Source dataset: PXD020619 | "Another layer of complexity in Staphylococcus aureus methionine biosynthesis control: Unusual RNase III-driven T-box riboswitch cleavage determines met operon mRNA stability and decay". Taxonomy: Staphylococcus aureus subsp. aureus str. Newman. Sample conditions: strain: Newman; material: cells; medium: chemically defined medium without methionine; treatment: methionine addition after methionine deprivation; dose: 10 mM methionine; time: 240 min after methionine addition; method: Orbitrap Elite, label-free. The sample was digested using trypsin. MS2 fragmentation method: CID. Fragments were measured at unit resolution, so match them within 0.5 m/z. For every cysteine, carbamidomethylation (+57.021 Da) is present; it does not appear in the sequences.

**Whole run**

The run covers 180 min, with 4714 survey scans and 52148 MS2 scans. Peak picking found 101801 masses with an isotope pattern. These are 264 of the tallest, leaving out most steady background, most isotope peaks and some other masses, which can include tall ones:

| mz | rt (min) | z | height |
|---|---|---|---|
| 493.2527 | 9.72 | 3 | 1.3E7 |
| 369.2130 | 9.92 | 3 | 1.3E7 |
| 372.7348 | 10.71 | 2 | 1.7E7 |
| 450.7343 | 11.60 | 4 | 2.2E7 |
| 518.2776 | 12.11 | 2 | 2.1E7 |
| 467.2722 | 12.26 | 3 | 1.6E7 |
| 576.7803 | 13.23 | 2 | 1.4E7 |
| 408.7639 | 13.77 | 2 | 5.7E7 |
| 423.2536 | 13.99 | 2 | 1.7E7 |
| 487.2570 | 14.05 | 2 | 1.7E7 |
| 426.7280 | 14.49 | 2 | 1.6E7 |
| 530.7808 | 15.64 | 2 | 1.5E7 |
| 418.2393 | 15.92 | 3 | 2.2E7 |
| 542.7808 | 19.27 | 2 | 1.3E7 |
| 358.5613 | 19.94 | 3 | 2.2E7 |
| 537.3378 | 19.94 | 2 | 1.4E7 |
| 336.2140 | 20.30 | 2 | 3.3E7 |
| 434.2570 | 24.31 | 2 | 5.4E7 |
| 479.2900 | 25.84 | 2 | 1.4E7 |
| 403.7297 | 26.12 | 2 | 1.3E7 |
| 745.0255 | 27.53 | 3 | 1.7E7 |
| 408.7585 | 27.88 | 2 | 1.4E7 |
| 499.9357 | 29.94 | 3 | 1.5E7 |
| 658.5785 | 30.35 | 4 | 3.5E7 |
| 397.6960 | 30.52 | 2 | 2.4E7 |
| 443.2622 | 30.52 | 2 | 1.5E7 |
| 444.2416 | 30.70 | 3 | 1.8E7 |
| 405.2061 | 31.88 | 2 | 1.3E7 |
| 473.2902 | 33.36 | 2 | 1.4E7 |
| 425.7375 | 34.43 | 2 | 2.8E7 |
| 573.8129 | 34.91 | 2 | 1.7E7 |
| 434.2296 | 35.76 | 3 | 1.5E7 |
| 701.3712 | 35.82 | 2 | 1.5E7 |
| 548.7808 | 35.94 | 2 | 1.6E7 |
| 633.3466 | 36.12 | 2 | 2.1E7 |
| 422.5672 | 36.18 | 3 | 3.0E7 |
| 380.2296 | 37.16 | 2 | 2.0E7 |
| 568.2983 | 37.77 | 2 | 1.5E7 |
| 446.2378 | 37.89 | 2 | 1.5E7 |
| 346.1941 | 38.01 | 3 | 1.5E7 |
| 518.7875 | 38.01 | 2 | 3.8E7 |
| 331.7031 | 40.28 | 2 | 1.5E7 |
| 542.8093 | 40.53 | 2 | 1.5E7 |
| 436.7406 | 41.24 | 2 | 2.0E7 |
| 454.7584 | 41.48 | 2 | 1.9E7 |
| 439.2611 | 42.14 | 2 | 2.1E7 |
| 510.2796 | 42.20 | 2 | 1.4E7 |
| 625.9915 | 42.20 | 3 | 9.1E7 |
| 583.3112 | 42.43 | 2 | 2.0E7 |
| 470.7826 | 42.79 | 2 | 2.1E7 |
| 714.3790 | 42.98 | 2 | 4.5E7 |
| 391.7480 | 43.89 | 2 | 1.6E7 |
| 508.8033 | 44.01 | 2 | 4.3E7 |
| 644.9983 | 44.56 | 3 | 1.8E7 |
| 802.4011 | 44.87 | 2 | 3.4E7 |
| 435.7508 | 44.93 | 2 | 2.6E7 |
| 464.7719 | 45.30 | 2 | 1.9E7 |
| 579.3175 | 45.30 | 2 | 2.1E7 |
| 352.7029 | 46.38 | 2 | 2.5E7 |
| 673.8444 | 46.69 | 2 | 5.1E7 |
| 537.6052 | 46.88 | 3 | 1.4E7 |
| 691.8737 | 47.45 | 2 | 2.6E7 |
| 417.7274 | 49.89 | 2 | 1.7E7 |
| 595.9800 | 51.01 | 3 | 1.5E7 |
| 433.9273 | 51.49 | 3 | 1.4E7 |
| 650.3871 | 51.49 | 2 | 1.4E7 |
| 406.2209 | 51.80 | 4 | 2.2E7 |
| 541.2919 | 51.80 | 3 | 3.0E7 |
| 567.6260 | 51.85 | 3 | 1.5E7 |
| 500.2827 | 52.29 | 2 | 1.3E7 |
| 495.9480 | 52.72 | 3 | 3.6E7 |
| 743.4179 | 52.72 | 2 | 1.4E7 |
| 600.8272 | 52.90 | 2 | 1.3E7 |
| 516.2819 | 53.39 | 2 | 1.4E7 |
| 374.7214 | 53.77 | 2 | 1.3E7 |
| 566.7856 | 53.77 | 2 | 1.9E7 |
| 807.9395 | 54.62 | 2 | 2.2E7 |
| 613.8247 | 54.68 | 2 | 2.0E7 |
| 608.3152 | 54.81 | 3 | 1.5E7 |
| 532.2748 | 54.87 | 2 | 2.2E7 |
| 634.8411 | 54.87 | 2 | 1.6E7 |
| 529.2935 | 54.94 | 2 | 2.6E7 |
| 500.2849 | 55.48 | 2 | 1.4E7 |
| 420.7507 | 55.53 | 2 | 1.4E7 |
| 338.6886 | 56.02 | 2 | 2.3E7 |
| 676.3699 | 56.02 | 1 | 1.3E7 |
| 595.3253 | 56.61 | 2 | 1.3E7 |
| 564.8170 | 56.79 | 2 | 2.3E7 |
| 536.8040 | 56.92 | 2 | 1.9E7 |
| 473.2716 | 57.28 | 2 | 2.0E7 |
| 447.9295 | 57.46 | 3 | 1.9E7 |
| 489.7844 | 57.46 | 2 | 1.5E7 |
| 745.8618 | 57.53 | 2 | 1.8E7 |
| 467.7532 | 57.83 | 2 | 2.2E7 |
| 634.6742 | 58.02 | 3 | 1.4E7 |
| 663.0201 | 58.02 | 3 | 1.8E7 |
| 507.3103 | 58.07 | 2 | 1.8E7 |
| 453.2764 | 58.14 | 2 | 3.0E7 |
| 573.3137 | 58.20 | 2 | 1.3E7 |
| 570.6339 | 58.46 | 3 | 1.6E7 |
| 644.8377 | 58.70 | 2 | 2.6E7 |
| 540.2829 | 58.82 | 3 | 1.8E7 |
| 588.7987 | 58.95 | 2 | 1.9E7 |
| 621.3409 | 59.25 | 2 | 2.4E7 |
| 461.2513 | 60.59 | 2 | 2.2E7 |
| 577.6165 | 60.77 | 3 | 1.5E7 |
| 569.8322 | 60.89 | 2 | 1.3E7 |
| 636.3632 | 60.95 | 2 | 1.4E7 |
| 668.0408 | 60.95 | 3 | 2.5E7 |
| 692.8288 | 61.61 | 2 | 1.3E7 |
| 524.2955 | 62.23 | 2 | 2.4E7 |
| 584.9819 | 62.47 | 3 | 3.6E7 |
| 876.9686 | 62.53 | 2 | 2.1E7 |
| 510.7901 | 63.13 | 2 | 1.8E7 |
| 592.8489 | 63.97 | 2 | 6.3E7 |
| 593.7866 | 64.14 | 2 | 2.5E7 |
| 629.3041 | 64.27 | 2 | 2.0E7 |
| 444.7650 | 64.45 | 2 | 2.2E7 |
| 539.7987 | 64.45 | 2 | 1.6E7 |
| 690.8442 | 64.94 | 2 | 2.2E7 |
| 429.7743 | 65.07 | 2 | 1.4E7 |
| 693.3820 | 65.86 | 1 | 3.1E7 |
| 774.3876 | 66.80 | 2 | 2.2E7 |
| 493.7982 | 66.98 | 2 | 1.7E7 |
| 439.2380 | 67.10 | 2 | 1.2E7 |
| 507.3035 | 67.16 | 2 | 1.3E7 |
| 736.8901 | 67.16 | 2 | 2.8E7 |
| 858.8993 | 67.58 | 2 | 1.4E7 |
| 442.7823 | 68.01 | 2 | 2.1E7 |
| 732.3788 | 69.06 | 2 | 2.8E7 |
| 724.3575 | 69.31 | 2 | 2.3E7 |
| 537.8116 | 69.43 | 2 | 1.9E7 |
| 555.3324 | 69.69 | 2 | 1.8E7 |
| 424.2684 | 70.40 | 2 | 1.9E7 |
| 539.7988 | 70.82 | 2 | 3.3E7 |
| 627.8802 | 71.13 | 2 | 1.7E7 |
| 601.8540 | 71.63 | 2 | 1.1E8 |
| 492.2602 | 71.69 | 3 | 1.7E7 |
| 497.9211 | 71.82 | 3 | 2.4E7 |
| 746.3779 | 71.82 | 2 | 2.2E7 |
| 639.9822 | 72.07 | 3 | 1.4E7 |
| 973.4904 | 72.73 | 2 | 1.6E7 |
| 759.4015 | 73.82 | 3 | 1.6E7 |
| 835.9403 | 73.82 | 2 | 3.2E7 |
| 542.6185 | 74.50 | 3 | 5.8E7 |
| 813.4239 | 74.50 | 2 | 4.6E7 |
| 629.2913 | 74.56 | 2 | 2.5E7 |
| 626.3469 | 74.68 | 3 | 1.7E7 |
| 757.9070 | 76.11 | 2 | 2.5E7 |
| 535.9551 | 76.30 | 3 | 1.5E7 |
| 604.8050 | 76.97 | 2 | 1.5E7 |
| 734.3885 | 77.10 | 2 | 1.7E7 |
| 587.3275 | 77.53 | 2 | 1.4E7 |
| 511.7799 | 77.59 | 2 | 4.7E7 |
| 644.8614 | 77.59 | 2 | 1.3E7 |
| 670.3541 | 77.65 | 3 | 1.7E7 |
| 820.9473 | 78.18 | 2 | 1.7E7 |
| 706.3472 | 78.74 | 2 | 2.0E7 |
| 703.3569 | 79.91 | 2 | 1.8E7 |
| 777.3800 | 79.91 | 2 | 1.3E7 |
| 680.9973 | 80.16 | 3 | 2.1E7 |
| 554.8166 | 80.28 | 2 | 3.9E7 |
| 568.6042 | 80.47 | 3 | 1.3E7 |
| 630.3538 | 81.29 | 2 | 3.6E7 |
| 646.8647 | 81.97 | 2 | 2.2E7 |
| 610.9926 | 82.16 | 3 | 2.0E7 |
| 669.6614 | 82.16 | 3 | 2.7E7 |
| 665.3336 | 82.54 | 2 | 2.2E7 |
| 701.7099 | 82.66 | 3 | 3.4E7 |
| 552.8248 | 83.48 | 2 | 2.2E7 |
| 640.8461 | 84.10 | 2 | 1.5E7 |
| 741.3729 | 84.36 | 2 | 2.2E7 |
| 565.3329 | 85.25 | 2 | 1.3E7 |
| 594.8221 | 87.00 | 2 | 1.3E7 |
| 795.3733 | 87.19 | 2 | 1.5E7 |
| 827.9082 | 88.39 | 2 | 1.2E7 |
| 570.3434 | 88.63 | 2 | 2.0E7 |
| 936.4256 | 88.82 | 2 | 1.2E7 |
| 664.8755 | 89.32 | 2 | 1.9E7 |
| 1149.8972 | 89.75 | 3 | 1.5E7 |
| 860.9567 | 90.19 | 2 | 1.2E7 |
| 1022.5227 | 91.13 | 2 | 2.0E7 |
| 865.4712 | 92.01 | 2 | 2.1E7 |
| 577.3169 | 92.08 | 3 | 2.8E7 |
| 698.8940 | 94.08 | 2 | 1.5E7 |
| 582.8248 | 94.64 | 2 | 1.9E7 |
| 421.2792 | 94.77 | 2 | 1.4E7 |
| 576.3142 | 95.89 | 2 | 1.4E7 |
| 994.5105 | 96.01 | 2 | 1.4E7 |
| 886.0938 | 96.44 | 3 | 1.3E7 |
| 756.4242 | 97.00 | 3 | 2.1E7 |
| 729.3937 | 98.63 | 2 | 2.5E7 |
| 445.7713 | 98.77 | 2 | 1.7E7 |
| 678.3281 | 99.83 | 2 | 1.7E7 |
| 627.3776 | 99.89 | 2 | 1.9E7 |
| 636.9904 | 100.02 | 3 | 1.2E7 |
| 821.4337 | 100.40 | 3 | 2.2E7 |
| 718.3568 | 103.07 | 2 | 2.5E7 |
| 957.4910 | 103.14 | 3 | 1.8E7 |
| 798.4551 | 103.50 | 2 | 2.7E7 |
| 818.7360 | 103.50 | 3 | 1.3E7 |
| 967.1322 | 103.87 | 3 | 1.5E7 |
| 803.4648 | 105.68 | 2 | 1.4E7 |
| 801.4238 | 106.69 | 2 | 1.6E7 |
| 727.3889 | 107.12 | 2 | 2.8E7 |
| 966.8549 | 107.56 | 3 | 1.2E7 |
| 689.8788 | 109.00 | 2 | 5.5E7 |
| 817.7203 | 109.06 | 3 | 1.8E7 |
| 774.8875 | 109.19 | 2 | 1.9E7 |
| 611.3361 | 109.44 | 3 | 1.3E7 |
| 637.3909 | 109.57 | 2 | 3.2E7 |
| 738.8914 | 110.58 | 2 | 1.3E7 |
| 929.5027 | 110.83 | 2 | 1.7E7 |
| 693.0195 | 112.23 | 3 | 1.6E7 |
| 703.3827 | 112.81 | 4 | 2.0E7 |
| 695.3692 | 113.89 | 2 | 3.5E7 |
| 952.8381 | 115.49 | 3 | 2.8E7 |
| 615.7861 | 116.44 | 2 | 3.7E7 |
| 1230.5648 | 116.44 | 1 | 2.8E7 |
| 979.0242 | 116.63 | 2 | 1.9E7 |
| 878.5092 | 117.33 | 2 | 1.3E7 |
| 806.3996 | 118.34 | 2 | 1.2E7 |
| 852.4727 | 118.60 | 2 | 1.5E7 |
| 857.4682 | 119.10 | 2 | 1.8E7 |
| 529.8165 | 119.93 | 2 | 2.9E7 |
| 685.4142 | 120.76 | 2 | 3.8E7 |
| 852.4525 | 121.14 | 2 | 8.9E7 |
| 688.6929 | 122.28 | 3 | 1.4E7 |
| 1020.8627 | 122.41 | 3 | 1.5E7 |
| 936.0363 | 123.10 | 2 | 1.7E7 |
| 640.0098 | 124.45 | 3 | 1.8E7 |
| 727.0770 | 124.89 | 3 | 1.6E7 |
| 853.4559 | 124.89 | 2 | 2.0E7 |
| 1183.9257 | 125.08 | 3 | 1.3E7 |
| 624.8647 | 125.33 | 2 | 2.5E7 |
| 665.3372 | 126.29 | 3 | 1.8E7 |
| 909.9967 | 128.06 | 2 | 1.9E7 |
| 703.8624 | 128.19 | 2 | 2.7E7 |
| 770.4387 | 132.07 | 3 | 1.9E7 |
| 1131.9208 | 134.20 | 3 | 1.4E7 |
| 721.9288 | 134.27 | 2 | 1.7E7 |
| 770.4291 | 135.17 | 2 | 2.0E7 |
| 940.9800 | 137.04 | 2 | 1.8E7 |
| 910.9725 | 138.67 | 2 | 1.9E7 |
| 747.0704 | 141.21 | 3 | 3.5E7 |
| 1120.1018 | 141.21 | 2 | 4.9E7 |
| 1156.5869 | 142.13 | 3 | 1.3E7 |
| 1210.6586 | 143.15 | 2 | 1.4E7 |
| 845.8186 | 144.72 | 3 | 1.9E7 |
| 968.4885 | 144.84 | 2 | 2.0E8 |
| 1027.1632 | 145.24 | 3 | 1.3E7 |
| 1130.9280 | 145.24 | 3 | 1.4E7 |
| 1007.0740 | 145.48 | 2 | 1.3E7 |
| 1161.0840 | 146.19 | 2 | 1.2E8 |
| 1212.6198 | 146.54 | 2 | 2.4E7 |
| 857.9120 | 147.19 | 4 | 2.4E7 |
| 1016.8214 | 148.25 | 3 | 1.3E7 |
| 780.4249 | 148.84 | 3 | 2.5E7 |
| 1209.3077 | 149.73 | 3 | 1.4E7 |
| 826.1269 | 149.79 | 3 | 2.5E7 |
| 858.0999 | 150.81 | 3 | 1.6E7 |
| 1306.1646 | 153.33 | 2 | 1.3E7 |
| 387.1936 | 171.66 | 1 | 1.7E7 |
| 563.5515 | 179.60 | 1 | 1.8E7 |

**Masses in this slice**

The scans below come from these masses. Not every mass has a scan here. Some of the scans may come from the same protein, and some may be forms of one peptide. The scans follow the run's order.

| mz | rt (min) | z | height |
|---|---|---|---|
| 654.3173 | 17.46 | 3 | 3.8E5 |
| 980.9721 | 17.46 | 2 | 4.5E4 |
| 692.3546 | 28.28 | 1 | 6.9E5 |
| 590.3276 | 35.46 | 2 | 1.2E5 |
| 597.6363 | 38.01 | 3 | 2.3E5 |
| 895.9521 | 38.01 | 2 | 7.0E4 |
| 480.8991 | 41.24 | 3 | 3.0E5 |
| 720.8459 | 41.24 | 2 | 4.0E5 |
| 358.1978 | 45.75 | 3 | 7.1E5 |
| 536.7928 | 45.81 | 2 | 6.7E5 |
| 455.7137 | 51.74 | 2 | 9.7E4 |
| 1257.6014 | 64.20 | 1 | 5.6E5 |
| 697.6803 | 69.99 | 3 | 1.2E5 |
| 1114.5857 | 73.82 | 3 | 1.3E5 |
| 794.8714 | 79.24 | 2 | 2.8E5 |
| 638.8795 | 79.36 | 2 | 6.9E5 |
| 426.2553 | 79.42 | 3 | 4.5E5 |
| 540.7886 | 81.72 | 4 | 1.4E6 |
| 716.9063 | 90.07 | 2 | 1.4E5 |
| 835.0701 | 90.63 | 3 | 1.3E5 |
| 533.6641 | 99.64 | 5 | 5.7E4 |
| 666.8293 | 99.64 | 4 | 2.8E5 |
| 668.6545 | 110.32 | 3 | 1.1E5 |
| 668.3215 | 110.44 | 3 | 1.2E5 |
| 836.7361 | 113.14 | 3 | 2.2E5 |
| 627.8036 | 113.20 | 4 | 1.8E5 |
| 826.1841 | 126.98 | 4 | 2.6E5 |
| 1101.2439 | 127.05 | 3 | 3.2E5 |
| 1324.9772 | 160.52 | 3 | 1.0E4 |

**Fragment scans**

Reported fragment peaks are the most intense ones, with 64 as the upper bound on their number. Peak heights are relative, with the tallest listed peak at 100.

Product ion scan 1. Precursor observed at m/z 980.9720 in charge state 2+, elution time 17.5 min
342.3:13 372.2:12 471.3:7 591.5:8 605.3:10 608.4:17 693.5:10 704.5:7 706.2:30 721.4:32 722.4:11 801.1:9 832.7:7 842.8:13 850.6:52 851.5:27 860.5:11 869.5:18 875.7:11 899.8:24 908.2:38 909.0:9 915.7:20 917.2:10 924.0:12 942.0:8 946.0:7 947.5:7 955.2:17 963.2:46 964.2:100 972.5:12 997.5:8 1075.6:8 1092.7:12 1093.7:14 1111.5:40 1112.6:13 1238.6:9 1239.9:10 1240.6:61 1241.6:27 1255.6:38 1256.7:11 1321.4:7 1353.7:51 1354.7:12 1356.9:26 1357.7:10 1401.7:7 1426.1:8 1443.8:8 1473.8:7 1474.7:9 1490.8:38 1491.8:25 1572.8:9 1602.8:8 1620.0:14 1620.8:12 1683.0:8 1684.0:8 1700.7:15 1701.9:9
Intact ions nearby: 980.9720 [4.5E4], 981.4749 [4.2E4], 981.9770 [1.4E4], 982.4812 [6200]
Putative peptide: NKVEHIENQYTSQENK - 99%
From: Cell-division initiation protein (divIC, A0A0H3K6E6)
Fragment assignments: [(342.3, "b3"), (372.2, "y3-H2O"), (471.3, "b4"), (591.5, "b5-NH3"), (605.3, "y5"), (608.4, "b5"), (693.5, "a6"), (704.5, "b6-NH3"), (706.2, "y6"), (721.4, "b6"), (722.4, "b6 iso1"), (832.7, "b7-H2O"), (850.6, "b7"), (851.5, "b7 iso1"), (869.5, "y7"), (908.2, "b15^2"), (924.0, "y15^2"), (947.5, "b8-NH3"), (997.5, "y8"), (1075.6, "b9-NH3"), (1092.7, "b9"), (1111.5, "y9"), (1112.6, "y9 iso1"), (1238.6, "b10-NH3"), (1240.6, "y10"), (1241.6, "y10 iso1"), (1255.6, "b10"), (1256.7, "b10 iso1"), (1353.7, "y11"), (1354.7, "y11 iso1"), (1356.9, "b11"), (1443.8, "b12"), (1473.8, "y12-NH3"), (1490.8, "y12"), (1491.8, "y12 iso1"), (1602.8, "y13-NH3"), (1620.0, "y13"), (1620.8, "y13 iso1"), (1683.0, "b14-H2O"), (1684.0, "b14-H2O iso1"), (1700.7, "b14"), (1701.9, "b14 iso1")]

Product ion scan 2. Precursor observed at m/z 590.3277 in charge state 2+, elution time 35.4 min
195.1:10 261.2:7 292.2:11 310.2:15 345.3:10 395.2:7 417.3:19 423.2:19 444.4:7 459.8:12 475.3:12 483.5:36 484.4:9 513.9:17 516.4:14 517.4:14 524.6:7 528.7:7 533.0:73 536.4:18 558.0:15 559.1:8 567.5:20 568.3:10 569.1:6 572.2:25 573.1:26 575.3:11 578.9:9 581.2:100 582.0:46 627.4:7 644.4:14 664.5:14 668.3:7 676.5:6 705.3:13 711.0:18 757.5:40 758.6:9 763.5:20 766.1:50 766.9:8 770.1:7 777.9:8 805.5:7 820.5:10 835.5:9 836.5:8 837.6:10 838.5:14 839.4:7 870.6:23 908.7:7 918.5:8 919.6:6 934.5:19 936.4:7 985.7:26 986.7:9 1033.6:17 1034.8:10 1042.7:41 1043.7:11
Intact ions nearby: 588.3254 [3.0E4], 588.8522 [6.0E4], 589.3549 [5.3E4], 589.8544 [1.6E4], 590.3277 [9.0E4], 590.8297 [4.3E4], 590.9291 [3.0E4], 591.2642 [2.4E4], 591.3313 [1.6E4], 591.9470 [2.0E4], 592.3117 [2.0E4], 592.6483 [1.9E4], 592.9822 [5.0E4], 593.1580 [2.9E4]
Putative peptide: HGDIIQVGNVK - 99%
From: Metallo-beta-lactamase superfamily protein (NWMN_0028, A0A0H3K9V0)
Fragment assignments: [(195.1, "b2"), (292.2, "b3-H2O"), (310.2, "b3"), (395.2, "a4"), (417.3, "y4"), (423.2, "b4"), (516.4, "y5"), (536.4, "b5"), (581.2, "p-H2O^2"), (627.4, "y6-NH3"), (644.4, "y6"), (664.5, "b6"), (757.5, "y7"), (758.6, "y7 iso1"), (763.5, "b7"), (820.5, "b8"), (870.6, "y8"), (934.5, "b9"), (985.7, "y9"), (986.7, "y9 iso1"), (1033.6, "b10"), (1034.8, "b10 iso1"), (1042.7, "y10"), (1043.7, "y10 iso1")]

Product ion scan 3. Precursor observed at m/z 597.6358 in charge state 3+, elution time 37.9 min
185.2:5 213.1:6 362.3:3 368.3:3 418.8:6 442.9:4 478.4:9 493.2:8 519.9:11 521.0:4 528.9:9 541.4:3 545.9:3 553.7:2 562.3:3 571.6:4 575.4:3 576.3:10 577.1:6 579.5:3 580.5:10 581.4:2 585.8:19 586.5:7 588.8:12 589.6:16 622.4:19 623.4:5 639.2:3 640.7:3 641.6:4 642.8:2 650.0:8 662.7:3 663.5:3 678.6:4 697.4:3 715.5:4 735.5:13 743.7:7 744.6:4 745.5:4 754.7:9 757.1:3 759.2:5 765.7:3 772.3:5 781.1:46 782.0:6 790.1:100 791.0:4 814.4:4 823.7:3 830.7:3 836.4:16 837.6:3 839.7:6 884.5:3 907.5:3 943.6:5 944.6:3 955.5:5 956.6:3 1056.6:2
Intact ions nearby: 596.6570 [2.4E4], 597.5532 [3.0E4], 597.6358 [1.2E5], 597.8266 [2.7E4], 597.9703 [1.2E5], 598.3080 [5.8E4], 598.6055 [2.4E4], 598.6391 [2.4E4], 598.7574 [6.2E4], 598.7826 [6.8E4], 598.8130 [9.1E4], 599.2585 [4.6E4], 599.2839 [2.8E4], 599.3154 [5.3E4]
Putative peptide: LVANDKNEATLEMTNK - 99%
From: Allophanate hydrolase subunit 2 (NWMN_0686, A0A0H3KF20)
Fragment assignments: [(185.2, "a2"), (213.1, "b2"), (362.3, "y3"), (442.9, "b8^2"), (478.4, "b9^2"), (493.2, "y4"), (519.9, "b10-H2O^2"), (528.9, "b10^2"), (622.4, "y5"), (650.0, "b12^2"), (697.4, "y12^2"), (715.5, "b13^2"), (735.5, "y6"), (754.7, "y13^2"), (781.1, "y14-H2O^2"), (790.1, "y14^2"), (836.4, "y7"), (837.6, "y7 iso1"), (884.5, "b8"), (907.5, "y8"), (955.5, "b9"), (956.6, "b9 iso1"), (1056.6, "b10")]

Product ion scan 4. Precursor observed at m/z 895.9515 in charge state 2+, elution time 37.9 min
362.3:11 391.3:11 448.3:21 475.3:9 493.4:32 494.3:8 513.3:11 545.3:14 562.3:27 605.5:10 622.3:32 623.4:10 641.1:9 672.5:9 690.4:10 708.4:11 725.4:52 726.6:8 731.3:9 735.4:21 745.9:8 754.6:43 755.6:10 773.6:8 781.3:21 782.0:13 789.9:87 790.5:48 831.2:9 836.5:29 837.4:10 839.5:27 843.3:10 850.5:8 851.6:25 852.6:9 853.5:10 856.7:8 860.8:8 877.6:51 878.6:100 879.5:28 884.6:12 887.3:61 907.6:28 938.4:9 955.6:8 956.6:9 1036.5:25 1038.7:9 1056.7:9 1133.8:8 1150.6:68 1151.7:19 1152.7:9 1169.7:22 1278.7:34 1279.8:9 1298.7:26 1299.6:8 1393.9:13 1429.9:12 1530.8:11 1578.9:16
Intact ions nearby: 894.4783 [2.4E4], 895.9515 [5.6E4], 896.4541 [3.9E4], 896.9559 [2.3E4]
The same neutral mass as scan 3, in a different charge state and at about the same time. Shared peaks include scan 3's y3, y4, y5, y6, y7, y8, y13^2 and y14^2.
Putative peptide: LVANDKNEATLEMTNK - 99%
From: Allophanate hydrolase subunit 2 (NWMN_0686, A0A0H3KF20)
Fragment assignments: [(362.3, "y3"), (475.3, "y4-H2O"), (493.4, "y4"), (494.3, "y4 iso1"), (513.3, "b5"), (622.3, "y5"), (735.4, "y6"), (754.6, "y13^2"), (789.9, "y14^2"), (836.5, "y7"), (837.4, "y7 iso1"), (839.5, "y15^2"), (884.6, "b8"), (887.3, "p-H2O^2"), (907.6, "y8"), (955.6, "b9"), (1036.5, "y9"), (1056.7, "b10"), (1150.6, "y10"), (1169.7, "b11"), (1278.7, "y11"), (1279.8, "y11 iso1"), (1298.7, "b12"), (1299.6, "b12 iso1"), (1393.9, "y12"), (1429.9, "b13"), (1530.8, "b14"), (1578.9, "y14")]

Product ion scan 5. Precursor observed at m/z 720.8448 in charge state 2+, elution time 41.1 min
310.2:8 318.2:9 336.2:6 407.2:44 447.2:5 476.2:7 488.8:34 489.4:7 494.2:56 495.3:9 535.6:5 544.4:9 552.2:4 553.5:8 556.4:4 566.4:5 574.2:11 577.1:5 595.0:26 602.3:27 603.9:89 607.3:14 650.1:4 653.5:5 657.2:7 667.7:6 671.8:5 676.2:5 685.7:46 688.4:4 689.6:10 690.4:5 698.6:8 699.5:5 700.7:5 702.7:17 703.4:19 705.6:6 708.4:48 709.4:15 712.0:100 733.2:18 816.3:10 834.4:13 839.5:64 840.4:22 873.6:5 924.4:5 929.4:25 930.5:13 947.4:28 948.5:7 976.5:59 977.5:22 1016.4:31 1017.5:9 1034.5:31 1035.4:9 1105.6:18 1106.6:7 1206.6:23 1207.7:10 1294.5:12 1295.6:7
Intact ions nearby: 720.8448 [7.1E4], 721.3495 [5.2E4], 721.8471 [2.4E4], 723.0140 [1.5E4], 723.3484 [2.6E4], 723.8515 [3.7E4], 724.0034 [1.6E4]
Putative peptide: AYTEHMTISPYK - 99%
From: Allophanate hydrolase subunit 2 (NWMN_0686, A0A0H3KF20)
Fragment assignments: [(310.2, "y2"), (318.2, "b3-H2O"), (336.2, "b3"), (407.2, "y3"), (447.2, "b4-H2O"), (476.2, "y4-H2O"), (488.8, "y8^2"), (494.2, "y4"), (495.3, "y4 iso1"), (544.4, "y9-H2O^2"), (553.5, "y9^2"), (574.2, "a5"), (595.0, "y10-H2O^2"), (602.3, "b5"), (603.9, "y10^2"), (607.3, "y5"), (685.7, "y11^2"), (708.4, "y6"), (709.4, "y6 iso1"), (712.0, "p-H2O^2"), (733.2, "b6"), (816.3, "b7-H2O"), (834.4, "b7"), (839.5, "y7"), (840.4, "y7 iso1"), (929.4, "b8-H2O"), (930.5, "b8-H2O iso1"), (947.4, "b8"), (948.5, "b8 iso1"), (976.5, "y8"), (977.5, "y8 iso1"), (1016.4, "b9-H2O"), (1017.5, "b9-H2O iso1"), (1034.5, "b9"), (1035.4, "b9 iso1"), (1105.6, "y9"), (1106.6, "y9 iso1"), (1206.6, "y10"), (1207.7, "y10 iso1"), (1294.5, "b11"), (1295.6, "b11 iso1")]

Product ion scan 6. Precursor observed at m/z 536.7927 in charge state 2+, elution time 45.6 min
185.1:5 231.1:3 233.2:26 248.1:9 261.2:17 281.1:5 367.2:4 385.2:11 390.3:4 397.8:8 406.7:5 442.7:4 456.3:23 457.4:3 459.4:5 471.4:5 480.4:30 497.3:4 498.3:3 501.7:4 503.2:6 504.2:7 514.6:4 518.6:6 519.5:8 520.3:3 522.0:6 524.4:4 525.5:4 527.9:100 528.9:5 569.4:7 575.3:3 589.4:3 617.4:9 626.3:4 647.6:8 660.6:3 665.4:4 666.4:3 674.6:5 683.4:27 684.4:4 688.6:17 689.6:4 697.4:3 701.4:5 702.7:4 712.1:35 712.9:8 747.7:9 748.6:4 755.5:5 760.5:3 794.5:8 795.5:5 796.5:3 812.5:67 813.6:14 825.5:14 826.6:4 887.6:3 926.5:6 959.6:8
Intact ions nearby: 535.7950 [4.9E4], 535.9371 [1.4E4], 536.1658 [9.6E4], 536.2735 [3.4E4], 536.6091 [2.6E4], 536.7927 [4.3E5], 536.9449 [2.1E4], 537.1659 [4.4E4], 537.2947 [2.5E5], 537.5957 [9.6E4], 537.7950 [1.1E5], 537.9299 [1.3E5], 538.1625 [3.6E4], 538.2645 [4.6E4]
Putative peptide: LFENLAHTK - 99%
From: Allophanate hydrolase subunit 2 (NWMN_0686, A0A0H3KF20)
Fragment assignments: [(233.2, "a2"), (248.1, "y2"), (261.2, "b2"), (385.2, "y3"), (390.3, "b3"), (406.7, "y7^2"), (456.3, "y4"), (457.4, "y4 iso1"), (480.4, "y8^2"), (504.2, "b4"), (527.9, "p-H2O^2"), (569.4, "y5"), (589.4, "a5"), (617.4, "b5"), (665.4, "y6-H2O"), (683.4, "y6"), (684.4, "y6 iso1"), (688.6, "b6"), (689.6, "b6 iso1"), (794.5, "y7-H2O"), (812.5, "y7"), (813.6, "y7 iso1"), (825.5, "b7"), (826.6, "b7 iso1"), (926.5, "b8"), (959.6, "y8")]

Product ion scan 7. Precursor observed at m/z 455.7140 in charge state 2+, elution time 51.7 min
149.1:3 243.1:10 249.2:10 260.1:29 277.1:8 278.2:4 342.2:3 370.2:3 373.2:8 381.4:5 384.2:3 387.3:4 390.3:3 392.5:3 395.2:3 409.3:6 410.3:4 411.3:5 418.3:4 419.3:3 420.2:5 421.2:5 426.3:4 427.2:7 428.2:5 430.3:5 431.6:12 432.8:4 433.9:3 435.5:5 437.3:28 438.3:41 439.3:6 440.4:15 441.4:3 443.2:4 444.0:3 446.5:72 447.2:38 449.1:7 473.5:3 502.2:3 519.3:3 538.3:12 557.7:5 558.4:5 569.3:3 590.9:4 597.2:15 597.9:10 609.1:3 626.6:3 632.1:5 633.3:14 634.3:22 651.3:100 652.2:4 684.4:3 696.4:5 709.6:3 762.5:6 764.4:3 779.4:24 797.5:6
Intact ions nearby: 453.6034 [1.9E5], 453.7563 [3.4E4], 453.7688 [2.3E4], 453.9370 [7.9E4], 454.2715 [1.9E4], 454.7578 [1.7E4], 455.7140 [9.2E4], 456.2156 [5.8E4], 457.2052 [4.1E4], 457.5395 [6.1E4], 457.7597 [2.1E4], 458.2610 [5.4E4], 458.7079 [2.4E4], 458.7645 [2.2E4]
Putative peptide: MQLEMMK - 99%
From: Allophanate hydrolase subunit 2 (NWMN_0686, A0A0H3KF20)
Fragment assignments: [(243.1, "b2-NH3"), (260.1, "b2"), (278.2, "y2"), (373.2, "b3"), (409.3, "y3"), (446.5, "p-H2O^2"), (502.2, "b4"), (538.3, "y4"), (633.3, "b5"), (634.3, "y5-NH3"), (651.3, "y5"), (652.2, "y5 iso1"), (764.4, "b6"), (779.4, "y6")]

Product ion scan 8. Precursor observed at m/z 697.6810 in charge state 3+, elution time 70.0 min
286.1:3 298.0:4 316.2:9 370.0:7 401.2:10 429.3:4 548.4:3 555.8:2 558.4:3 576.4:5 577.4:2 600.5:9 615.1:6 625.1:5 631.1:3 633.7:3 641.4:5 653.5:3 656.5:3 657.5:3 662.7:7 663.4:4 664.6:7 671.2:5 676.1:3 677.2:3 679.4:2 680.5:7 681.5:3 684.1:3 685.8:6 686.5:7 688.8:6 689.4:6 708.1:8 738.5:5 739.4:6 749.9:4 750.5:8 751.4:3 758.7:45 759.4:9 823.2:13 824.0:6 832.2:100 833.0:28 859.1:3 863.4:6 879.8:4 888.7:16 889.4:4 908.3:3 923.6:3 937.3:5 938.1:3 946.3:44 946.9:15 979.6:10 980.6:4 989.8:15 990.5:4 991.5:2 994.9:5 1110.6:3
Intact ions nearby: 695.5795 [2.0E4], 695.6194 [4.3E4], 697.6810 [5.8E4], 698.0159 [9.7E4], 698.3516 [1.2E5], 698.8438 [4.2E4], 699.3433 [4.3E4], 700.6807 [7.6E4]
Putative peptide: LSDIFTSQHAQLSQQMTR - 99%
From: Aldose 1-epimerase (NWMN_2239, A0A0H3KIG5)
Fragment assignments: [(316.2, "b3"), (401.2, "a4"), (429.3, "b4"), (576.4, "b5"), (577.4, "b5 iso1"), (600.5, "y10^2"), (663.4, "y5"), (664.6, "y11^2"), (708.1, "y12^2"), (750.5, "y6"), (751.4, "y6 iso1"), (758.7, "y13^2"), (823.2, "y14-H2O^2"), (832.2, "y14^2"), (863.4, "y7"), (888.7, "y15^2"), (946.3, "y16^2"), (989.8, "y17^2")]

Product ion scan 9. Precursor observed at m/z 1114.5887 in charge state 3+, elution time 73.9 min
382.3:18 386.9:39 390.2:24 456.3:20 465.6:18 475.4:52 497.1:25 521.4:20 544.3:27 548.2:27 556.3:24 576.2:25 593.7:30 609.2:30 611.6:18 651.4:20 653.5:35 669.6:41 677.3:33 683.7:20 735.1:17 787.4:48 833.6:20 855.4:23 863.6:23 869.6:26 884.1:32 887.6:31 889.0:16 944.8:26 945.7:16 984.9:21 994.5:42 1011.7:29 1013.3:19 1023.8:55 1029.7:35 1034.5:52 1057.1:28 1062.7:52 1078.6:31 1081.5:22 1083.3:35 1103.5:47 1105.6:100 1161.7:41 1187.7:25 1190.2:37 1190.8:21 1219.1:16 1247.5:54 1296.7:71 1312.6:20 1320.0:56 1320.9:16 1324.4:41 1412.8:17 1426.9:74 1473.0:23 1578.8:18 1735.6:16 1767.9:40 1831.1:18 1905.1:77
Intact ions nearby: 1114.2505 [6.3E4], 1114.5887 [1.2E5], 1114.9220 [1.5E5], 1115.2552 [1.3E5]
Putative peptide: none found

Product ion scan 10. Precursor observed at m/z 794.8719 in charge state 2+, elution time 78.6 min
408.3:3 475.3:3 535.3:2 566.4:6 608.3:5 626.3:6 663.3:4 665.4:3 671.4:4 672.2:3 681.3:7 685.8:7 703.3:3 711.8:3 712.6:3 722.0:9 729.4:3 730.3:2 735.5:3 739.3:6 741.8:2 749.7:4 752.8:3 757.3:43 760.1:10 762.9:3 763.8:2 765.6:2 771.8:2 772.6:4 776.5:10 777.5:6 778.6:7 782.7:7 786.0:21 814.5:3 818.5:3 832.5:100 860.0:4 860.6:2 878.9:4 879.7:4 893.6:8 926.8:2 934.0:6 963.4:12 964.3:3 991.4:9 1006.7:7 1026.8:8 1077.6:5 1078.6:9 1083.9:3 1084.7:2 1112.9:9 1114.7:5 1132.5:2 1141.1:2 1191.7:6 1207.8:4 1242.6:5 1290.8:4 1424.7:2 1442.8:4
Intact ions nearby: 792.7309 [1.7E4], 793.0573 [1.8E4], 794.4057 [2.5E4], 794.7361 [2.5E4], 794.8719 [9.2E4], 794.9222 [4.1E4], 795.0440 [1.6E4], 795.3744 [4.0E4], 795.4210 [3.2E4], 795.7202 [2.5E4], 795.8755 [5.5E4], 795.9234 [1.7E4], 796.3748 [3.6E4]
Putative peptide: AFYEDMPPYQTVK - 99%
From: Allophanate hydrolase subunit 2 (NWMN_0686, A0A0H3KF20)
Fragment assignments: [(475.3, "y4"), (608.3, "b5-H2O"), (626.3, "b5"), (735.5, "y6"), (739.3, "b6-H2O"), (757.3, "b6"), (786.0, "p-H2O^2"), (814.5, "y7-H2O"), (832.5, "y7"), (963.4, "y8"), (964.3, "y8 iso1"), (1078.6, "y9"), (1242.6, "b10"), (1424.7, "b12-H2O"), (1442.8, "b12")]

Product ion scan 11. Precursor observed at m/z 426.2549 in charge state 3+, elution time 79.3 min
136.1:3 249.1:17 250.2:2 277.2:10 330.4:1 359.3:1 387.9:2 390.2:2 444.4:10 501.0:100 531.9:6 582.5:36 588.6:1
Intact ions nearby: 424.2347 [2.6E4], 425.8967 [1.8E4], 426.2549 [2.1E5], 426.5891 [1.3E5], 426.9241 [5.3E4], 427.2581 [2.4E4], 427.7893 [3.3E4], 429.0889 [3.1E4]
Putative peptide: LYLLDKGDVLK - 99%
From: Allophanate hydrolase subunit 2 (NWMN_0686, A0A0H3KF20)
Fragment assignments: [(136.1, "Imm-Y"), (249.1, "a2"), (277.2, "b2"), (359.3, "y3"), (387.9, "y7^2"), (390.2, "b3"), (444.4, "y8^2"), (501.0, "y9^2"), (582.5, "y10^2")]

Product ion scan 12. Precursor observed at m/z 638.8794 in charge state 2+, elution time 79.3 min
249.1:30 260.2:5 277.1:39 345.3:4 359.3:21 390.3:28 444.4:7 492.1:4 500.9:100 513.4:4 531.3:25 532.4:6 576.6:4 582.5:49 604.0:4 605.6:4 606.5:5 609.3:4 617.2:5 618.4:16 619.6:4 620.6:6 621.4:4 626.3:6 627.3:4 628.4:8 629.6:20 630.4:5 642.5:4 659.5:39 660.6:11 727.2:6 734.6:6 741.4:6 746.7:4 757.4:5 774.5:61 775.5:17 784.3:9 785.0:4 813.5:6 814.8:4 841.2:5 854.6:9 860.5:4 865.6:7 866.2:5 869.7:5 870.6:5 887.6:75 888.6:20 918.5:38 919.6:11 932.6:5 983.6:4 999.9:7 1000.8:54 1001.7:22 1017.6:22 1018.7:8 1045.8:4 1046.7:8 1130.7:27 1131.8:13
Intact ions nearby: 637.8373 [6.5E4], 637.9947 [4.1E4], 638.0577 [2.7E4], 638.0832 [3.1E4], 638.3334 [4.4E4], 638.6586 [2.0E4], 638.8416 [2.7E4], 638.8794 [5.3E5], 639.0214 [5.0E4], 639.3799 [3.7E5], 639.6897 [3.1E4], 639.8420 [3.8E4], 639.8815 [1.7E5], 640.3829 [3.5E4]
Same neutral mass as scan 11, at another charge and at about the same time. Recurring here: scan 11's b2, b3, y3, y8^2, y9^2 and y10^2.
Putative peptide: LYLLDKGDVLK - 99%
From: Allophanate hydrolase subunit 2 (NWMN_0686, A0A0H3KF20)
Fragment assignments: [(249.1, "a2"), (260.2, "y2"), (277.1, "b2"), (359.3, "y3"), (390.3, "b3"), (444.4, "y8^2"), (500.9, "y9^2"), (513.4, "y5-H2O"), (531.3, "y5"), (532.4, "y5 iso1"), (582.5, "y10^2"), (618.4, "b5"), (619.6, "b5 iso1"), (642.5, "y6-NH3"), (659.5, "y6"), (660.6, "y6 iso1"), (757.4, "y7-NH3"), (774.5, "y7"), (775.5, "y7 iso1"), (870.6, "y8-NH3"), (887.6, "y8"), (888.6, "y8 iso1"), (918.5, "b8"), (919.6, "b8 iso1"), (983.6, "y9-NH3"), (1000.8, "y9"), (1001.7, "y9 iso1"), (1017.6, "b9"), (1018.7, "b9 iso1"), (1130.7, "b10"), (1131.8, "b10 iso1")]

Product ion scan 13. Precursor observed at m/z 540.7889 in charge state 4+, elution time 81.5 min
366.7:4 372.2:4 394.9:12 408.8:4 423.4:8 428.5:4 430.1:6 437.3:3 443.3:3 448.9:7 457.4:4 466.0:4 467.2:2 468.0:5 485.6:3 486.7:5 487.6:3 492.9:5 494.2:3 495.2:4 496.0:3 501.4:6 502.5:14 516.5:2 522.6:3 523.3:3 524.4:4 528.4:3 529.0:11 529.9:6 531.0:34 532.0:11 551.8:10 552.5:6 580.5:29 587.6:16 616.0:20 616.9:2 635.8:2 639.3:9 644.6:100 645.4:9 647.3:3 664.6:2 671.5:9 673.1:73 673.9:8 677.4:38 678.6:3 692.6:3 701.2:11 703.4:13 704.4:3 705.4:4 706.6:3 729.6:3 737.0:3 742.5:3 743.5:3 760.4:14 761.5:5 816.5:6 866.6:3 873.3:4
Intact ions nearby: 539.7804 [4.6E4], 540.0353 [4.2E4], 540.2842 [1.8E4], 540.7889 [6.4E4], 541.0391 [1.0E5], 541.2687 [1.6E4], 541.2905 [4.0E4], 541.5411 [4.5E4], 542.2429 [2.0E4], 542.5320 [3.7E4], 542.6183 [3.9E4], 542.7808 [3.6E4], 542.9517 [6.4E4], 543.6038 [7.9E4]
Putative peptide: ILCTKAENARMVVNIDNAK - 80% or anything else - 20%
Fragment assignments: [(502.5, "y9^2"), (580.5, "y10^2"), (616.0, "b5"), (616.9, "b5 iso1"), (644.6, "b11^2"), (673.1, "y12^2")]

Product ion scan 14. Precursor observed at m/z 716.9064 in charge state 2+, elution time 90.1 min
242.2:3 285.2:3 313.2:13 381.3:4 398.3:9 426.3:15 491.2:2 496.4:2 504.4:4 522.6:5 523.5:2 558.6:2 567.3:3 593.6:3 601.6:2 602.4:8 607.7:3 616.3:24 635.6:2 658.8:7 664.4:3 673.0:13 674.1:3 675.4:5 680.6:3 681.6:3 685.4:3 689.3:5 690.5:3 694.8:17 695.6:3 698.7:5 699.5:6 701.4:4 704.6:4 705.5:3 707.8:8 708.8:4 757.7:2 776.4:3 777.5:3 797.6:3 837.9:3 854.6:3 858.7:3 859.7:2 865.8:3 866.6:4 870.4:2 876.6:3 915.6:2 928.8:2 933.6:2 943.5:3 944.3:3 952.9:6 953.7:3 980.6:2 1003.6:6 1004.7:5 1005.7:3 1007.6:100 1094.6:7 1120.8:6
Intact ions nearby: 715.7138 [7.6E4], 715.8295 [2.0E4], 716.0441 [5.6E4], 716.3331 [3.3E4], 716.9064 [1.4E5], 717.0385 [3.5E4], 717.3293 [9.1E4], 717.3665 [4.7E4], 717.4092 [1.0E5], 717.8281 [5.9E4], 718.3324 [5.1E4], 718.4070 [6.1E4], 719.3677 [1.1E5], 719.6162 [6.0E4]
Putative peptide: ALGAIPISTIGYEK - 99%
From: Metallo-beta-lactamase superfamily protein (NWMN_0028, A0A0H3K9V0)
Fragment assignments: [(242.2, "b3"), (285.2, "a4"), (313.2, "b4"), (398.3, "a5"), (426.3, "b5"), (496.4, "y4"), (616.3, "y12-H2O^2 or y12-NH3^2"), (707.8, "p-H2O^2"), (797.6, "y7"), (1007.6, "y9"), (1120.8, "y10")]

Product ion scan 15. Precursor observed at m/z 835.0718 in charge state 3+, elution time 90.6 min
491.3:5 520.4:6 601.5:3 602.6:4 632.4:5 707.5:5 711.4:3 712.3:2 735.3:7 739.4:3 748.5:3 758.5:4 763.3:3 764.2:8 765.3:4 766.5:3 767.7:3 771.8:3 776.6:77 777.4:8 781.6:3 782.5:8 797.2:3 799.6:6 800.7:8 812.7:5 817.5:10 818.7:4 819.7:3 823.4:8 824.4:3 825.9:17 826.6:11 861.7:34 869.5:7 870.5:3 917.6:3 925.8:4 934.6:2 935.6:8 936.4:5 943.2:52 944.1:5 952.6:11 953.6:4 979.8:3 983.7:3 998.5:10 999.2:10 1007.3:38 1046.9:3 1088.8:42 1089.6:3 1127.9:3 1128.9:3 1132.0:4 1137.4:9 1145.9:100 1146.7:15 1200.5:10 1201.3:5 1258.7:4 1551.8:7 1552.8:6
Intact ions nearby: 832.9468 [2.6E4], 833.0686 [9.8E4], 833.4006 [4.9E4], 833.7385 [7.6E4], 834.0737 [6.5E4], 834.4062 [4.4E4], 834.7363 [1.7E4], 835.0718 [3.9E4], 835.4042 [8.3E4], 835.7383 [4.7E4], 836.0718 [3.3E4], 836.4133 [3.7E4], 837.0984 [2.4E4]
Putative peptide: NVNYQYAVPSYSPTHYVPEFK - 99%
From: Extracellular matrix protein-binding protein emp (ssp, A6QF98) (or a close relative)
Fragment assignments: [(491.3, "b4"), (520.4, "y4"), (776.6, "y13^2"), (825.9, "y14^2"), (861.7, "y15^2 or b15^2"), (935.6, "b8-NH3"), (936.4, "b8-NH3 iso1"), (943.2, "y16^2 or b16^2"), (952.6, "b8"), (953.6, "b8 iso1"), (1007.3, "y17^2"), (1088.8, "y18^2"), (1145.9, "y19^2"), (1551.8, "y13"), (1552.8, "y13 iso1")]

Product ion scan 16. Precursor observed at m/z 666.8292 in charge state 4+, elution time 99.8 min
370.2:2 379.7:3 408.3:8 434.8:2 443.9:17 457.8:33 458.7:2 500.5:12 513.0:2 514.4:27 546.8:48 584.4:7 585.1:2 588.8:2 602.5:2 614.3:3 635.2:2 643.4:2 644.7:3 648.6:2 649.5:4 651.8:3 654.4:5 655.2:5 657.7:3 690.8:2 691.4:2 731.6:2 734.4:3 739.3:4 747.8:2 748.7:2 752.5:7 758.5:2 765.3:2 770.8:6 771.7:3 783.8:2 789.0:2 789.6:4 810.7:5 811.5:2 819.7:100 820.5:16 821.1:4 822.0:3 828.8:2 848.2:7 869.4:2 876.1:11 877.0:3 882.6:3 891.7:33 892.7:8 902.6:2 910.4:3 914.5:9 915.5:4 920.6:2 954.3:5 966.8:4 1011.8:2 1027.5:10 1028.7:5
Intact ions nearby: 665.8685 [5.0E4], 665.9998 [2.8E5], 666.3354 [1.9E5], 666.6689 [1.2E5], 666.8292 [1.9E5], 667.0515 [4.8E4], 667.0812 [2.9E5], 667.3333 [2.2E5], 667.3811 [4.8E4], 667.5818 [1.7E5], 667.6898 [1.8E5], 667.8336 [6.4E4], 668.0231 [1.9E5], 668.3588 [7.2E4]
Putative peptide: RGYEHDGVIPCGALDTLAHEIANR - 99%
From: Allophanate hydrolase subunit 2 (NWMN_0686, A0A0H3KF20)
Fragment assignments: [(457.8, "b8^2"), (514.4, "b9^2 or y14^3"), (546.8, "y15^3"), (643.4, "b5"), (739.3, "y6"), (819.7, "y15^2"), (821.1, "b15^2"), (876.1, "y16^2"), (914.5, "b8"), (915.5, "b8 iso1"), (1027.5, "b9"), (1028.7, "b9 iso1")]

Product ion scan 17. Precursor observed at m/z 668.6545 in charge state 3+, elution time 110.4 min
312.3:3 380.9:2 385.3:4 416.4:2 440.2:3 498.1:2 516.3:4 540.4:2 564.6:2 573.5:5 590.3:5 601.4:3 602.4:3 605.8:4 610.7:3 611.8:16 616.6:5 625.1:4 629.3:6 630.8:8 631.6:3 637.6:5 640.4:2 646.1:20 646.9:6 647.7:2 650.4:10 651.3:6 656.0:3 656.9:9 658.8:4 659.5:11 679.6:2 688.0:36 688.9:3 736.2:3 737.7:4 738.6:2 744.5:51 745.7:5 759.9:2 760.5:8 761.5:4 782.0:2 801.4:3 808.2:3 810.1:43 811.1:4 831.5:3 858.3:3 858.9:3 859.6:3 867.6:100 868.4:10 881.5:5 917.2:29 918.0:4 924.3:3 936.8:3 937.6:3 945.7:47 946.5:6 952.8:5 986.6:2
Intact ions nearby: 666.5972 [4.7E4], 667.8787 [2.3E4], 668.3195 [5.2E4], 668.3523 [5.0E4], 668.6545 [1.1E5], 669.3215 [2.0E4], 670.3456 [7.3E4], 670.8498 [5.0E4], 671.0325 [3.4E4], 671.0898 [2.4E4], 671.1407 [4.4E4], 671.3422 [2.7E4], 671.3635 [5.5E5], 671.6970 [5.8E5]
Putative peptide: LGVDMINDQWAGLYDHR isolated at M+1 - 99%
From: Dihydropteroate synthase (folP, P64141)
Fragment assignments: [(312.3, "y2"), (385.3, "b4"), (516.3, "b5"), (590.3, "y4"), (611.8, "y15^3"), (629.3, "b6"), (688.0, "y11^2"), (744.5, "y12^2"), (760.5, "y6"), (761.5, "y6 iso1"), (810.1, "y13^2"), (831.5, "y7"), (867.6, "y14^2"), (917.2, "y15^2"), (945.7, "y16^2"), (986.6, "b9")]

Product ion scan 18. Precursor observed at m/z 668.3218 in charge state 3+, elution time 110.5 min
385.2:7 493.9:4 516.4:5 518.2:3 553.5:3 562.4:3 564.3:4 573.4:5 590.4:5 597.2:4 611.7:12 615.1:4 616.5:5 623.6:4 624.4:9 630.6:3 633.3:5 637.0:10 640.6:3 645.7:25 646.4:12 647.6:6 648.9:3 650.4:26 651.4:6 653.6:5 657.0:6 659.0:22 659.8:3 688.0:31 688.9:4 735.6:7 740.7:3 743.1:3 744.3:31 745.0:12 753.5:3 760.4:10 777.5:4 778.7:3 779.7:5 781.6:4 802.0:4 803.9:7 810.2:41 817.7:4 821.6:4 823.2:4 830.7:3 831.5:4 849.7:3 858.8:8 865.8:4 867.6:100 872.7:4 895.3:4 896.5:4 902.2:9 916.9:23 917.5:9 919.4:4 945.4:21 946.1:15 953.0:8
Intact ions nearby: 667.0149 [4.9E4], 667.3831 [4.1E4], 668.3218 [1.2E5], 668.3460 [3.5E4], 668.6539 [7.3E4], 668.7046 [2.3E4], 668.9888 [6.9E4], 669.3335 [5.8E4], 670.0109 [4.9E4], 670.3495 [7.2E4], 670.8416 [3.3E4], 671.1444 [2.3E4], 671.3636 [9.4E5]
Putative peptide: LGVDMINDQWAGLYDHR - 99%
From: Dihydropteroate synthase (folP, P64141)
Fragment assignments: [(385.2, "b4"), (516.4, "b5"), (590.4, "y4"), (611.7, "y15^3"), (688.0, "y11^2"), (744.3, "y12^2"), (760.4, "y6"), (810.2, "y13^2"), (831.5, "y7"), (867.6, "y14^2"), (916.9, "y15^2"), (945.4, "y16^2")]

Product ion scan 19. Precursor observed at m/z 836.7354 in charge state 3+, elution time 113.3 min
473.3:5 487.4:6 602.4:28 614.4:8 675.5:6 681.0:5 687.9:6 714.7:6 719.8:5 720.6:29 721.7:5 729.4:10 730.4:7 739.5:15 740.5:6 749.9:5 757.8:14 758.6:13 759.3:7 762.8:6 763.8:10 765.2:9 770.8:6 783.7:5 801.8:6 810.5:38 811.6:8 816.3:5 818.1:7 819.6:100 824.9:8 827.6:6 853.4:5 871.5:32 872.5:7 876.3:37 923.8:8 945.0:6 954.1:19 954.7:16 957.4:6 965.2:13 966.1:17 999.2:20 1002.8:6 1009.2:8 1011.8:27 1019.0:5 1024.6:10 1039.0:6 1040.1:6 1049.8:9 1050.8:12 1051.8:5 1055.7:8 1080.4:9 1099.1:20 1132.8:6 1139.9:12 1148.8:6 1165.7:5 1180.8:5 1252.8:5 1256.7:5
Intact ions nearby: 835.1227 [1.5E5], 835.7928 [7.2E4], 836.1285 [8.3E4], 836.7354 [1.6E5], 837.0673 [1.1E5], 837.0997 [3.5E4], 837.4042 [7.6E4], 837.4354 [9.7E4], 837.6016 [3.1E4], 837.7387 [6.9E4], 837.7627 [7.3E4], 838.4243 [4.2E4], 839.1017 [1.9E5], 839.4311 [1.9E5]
Against scan 16, this peptide measures about 156.10 Da lighter. Recurring here: scan 16's y6, y15^2 and y16^2. Moved by the same mass: scan 16's b5 to 487.4 (b4 here), b8 to 758.6 (b7 here), b9 to 871.5 (b8 here).
Putative peptide: GYEHDGVIPCGALDTLAHEIANR - 99%
From: Allophanate hydrolase subunit 2 (NWMN_0686, A0A0H3KF20)
Fragment assignments: [(473.3, "y4"), (487.4, "b4"), (602.4, "y5 or b5"), (720.6, "y20^3"), (739.5, "y6"), (758.6, "b7"), (763.8, "y21^3"), (810.5, "y7"), (811.6, "y7 iso1"), (819.6, "y15^2"), (871.5, "b8"), (872.5, "b8 iso1"), (876.3, "y16^2"), (923.8, "y8"), (954.1, "b18^2 or y18^2"), (1011.8, "y19^2"), (1024.6, "y9"), (1080.4, "y20^2"), (1139.9, "y10"), (1252.8, "y11"), (1256.7, "b12")]

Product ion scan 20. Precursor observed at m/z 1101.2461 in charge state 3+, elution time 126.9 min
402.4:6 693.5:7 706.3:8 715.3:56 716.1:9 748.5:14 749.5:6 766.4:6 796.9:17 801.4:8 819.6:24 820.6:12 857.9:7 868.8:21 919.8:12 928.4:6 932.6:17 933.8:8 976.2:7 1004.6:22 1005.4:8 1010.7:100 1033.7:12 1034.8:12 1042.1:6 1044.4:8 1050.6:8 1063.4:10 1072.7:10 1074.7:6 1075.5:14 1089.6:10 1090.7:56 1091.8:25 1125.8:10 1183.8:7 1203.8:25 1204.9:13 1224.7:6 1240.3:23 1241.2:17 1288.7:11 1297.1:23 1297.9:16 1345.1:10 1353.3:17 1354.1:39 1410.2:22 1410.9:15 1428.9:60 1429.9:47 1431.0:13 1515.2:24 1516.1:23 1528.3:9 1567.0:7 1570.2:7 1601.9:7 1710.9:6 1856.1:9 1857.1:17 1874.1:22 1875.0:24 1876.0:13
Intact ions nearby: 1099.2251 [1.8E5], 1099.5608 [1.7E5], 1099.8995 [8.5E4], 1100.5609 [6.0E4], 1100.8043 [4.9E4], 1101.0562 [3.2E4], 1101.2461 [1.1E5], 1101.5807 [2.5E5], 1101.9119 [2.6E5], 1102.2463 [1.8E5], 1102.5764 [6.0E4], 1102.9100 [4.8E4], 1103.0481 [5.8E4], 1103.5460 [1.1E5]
Putative peptide: DGTPIILLNDHYTLGSYPQIGTIASYHLTK - 99%
From: Allophanate hydrolase subunit 2 (NWMN_0686, A0A0H3KF20)
Fragment assignments: [(693.5, "b7-NH3"), (715.3, "y13^2"), (748.5, "y6"), (749.5, "y6 iso1"), (819.6, "y7"), (820.6, "y7 iso1"), (868.8, "y16^2"), (932.6, "y8"), (1033.7, "y9"), (1063.4, "y29^3"), (1072.7, "y10-H2O"), (1090.7, "y10"), (1091.8, "y10 iso1"), (1125.8, "y20^2"), (1203.8, "y11"), (1204.9, "y11 iso1"), (1240.3, "y22^2"), (1297.1, "y23^2"), (1353.3, "y24^2"), (1410.2, "y25^2"), (1410.9, "y13-H2O"), (1428.9, "y13"), (1429.9, "y13 iso1"), (1515.2, "y27^2"), (1528.3, "b28^2"), (1567.0, "b14"), (1710.9, "b16"), (1856.1, "b17-H2O"), (1874.1, "b17"), (1875.0, "b17 iso1")]

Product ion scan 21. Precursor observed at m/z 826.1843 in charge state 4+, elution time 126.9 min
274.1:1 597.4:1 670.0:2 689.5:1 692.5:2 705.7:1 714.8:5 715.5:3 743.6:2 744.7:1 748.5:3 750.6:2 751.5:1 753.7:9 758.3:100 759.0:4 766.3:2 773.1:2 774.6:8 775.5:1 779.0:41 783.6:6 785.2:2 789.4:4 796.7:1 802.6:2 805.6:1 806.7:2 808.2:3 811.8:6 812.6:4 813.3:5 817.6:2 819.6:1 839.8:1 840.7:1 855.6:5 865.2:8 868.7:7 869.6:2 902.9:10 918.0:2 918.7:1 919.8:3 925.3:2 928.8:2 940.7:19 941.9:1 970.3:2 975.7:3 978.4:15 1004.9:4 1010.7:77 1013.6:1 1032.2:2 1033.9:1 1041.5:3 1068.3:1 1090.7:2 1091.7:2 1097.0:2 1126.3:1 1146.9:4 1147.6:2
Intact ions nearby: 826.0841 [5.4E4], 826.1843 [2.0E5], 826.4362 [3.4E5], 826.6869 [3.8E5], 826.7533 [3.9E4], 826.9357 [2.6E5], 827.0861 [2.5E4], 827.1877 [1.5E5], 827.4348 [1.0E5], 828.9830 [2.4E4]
Putative peptide: DGTPIILLNDHYTLGSYPQIGTIASYHLTK - 99%
From: Allophanate hydrolase subunit 2 (NWMN_0686, A0A0H3KF20)
Fragment assignments: [(748.5, "y6"), (865.2, "y23^3"), (868.7, "y16^2"), (902.9, "y24^3"), (925.3, "y17^2"), (975.7, "y18^2"), (1010.7, "y27^3")]

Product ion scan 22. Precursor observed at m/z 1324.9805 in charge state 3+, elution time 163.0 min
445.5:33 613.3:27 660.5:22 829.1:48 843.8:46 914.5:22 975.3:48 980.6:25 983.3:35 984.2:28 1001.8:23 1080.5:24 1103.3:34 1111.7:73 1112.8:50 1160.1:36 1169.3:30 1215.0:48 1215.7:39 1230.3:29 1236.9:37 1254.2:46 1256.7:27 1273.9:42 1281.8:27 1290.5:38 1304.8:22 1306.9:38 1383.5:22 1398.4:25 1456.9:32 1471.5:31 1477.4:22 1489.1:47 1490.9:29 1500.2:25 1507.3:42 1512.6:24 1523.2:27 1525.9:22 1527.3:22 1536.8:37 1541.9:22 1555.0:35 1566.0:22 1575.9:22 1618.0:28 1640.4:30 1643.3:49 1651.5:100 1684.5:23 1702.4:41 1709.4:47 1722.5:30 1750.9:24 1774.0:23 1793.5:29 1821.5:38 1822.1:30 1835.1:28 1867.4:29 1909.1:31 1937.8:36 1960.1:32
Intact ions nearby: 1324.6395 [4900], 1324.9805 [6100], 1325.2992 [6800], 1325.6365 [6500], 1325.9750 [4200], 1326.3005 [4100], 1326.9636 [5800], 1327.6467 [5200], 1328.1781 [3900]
Putative peptide: no confident match

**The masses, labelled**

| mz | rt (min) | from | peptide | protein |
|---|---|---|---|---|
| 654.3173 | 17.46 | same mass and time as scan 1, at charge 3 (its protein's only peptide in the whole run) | NKVEHIENQYTSQENK | divIC (rests on one peptide) |
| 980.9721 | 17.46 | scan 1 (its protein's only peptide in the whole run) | NKVEHIENQYTSQENK | divIC (rests on one peptide) |
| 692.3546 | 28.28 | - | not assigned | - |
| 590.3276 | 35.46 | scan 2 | HGDIIQVGNVK | Metallo-beta-lactamase superfamily protein (A0A0H3K9V0) |
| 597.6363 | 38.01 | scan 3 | LVANDKNEATLEMTNK | Allophanate hydrolase subunit 2 (A0A0H3KF20) |
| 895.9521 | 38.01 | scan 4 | LVANDKNEATLEMTNK | Allophanate hydrolase subunit 2 (A0A0H3KF20) |
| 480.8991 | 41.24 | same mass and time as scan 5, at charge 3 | AYTEHMTISPYK | Allophanate hydrolase subunit 2 (A0A0H3KF20) |
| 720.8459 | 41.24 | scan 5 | AYTEHMTISPYK | Allophanate hydrolase subunit 2 (A0A0H3KF20) |
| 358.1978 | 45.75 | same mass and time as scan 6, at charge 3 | LFENLAHTK | Allophanate hydrolase subunit 2 (A0A0H3KF20) |
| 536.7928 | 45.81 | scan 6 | LFENLAHTK | Allophanate hydrolase subunit 2 (A0A0H3KF20) |
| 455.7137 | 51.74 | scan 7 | MQLEMMK | Allophanate hydrolase subunit 2 (A0A0H3KF20) |
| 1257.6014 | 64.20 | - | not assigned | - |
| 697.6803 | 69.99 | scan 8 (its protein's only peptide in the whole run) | LSDIFTSQHAQLSQQMTR | Aldose 1-epimerase (A0A0H3KIG5) (rests on one peptide) |
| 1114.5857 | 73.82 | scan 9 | not assigned | - |
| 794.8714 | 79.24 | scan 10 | AFYEDMPPYQTVK | Allophanate hydrolase subunit 2 (A0A0H3KF20) |
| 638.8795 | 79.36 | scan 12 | LYLLDKGDVLK | Allophanate hydrolase subunit 2 (A0A0H3KF20) |
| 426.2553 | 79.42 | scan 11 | LYLLDKGDVLK | Allophanate hydrolase subunit 2 (A0A0H3KF20) |
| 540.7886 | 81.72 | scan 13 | ILCTKAENARMVVNIDNAK (uncertain) | - |
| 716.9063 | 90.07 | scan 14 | ALGAIPISTIGYEK | Metallo-beta-lactamase superfamily protein (A0A0H3K9V0) |
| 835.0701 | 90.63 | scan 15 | NVNYQYAVPSYSPTHYVPEFK | ssp (or a close relative) |
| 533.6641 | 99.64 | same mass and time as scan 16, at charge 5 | RGYEHDGVIPCGALDTLAHEIANR | Allophanate hydrolase subunit 2 (A0A0H3KF20) |
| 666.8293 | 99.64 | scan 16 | RGYEHDGVIPCGALDTLAHEIANR | Allophanate hydrolase subunit 2 (A0A0H3KF20) |
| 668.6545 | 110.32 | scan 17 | LGVDMINDQWAGLYDHR isolated at M+1 | folP |
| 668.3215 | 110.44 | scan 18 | LGVDMINDQWAGLYDHR | folP |
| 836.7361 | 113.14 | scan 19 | GYEHDGVIPCGALDTLAHEIANR | Allophanate hydrolase subunit 2 (A0A0H3KF20) |
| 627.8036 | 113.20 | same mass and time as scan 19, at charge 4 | GYEHDGVIPCGALDTLAHEIANR | Allophanate hydrolase subunit 2 (A0A0H3KF20) |
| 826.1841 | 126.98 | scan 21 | DGTPIILLNDHYTLGSYPQIGTIASYHLTK | Allophanate hydrolase subunit 2 (A0A0H3KF20) |
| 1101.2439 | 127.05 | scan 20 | DGTPIILLNDHYTLGSYPQIGTIASYHLTK | Allophanate hydrolase subunit 2 (A0A0H3KF20) |
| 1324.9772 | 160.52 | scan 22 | not assigned | - |

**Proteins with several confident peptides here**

- Scans 2 and 14: 2 peptides of Metallo-beta-lactamase superfamily protein (NWMN_0028, A0A0H3K9V0). These scans cover residues 100-110 and 204-217 of its 444 residues.
- Scans 3, 4, 5, 6, 7, 10, 11, 12, 16, 19, 20 and 21: 9 peptides of Allophanate hydrolase subunit 2 (NWMN_0686, A0A0H3KF20). These scans cover residues 20-59, 80-102, 164-172, 236-248, 257-286 and 328-334 of its 334 residues.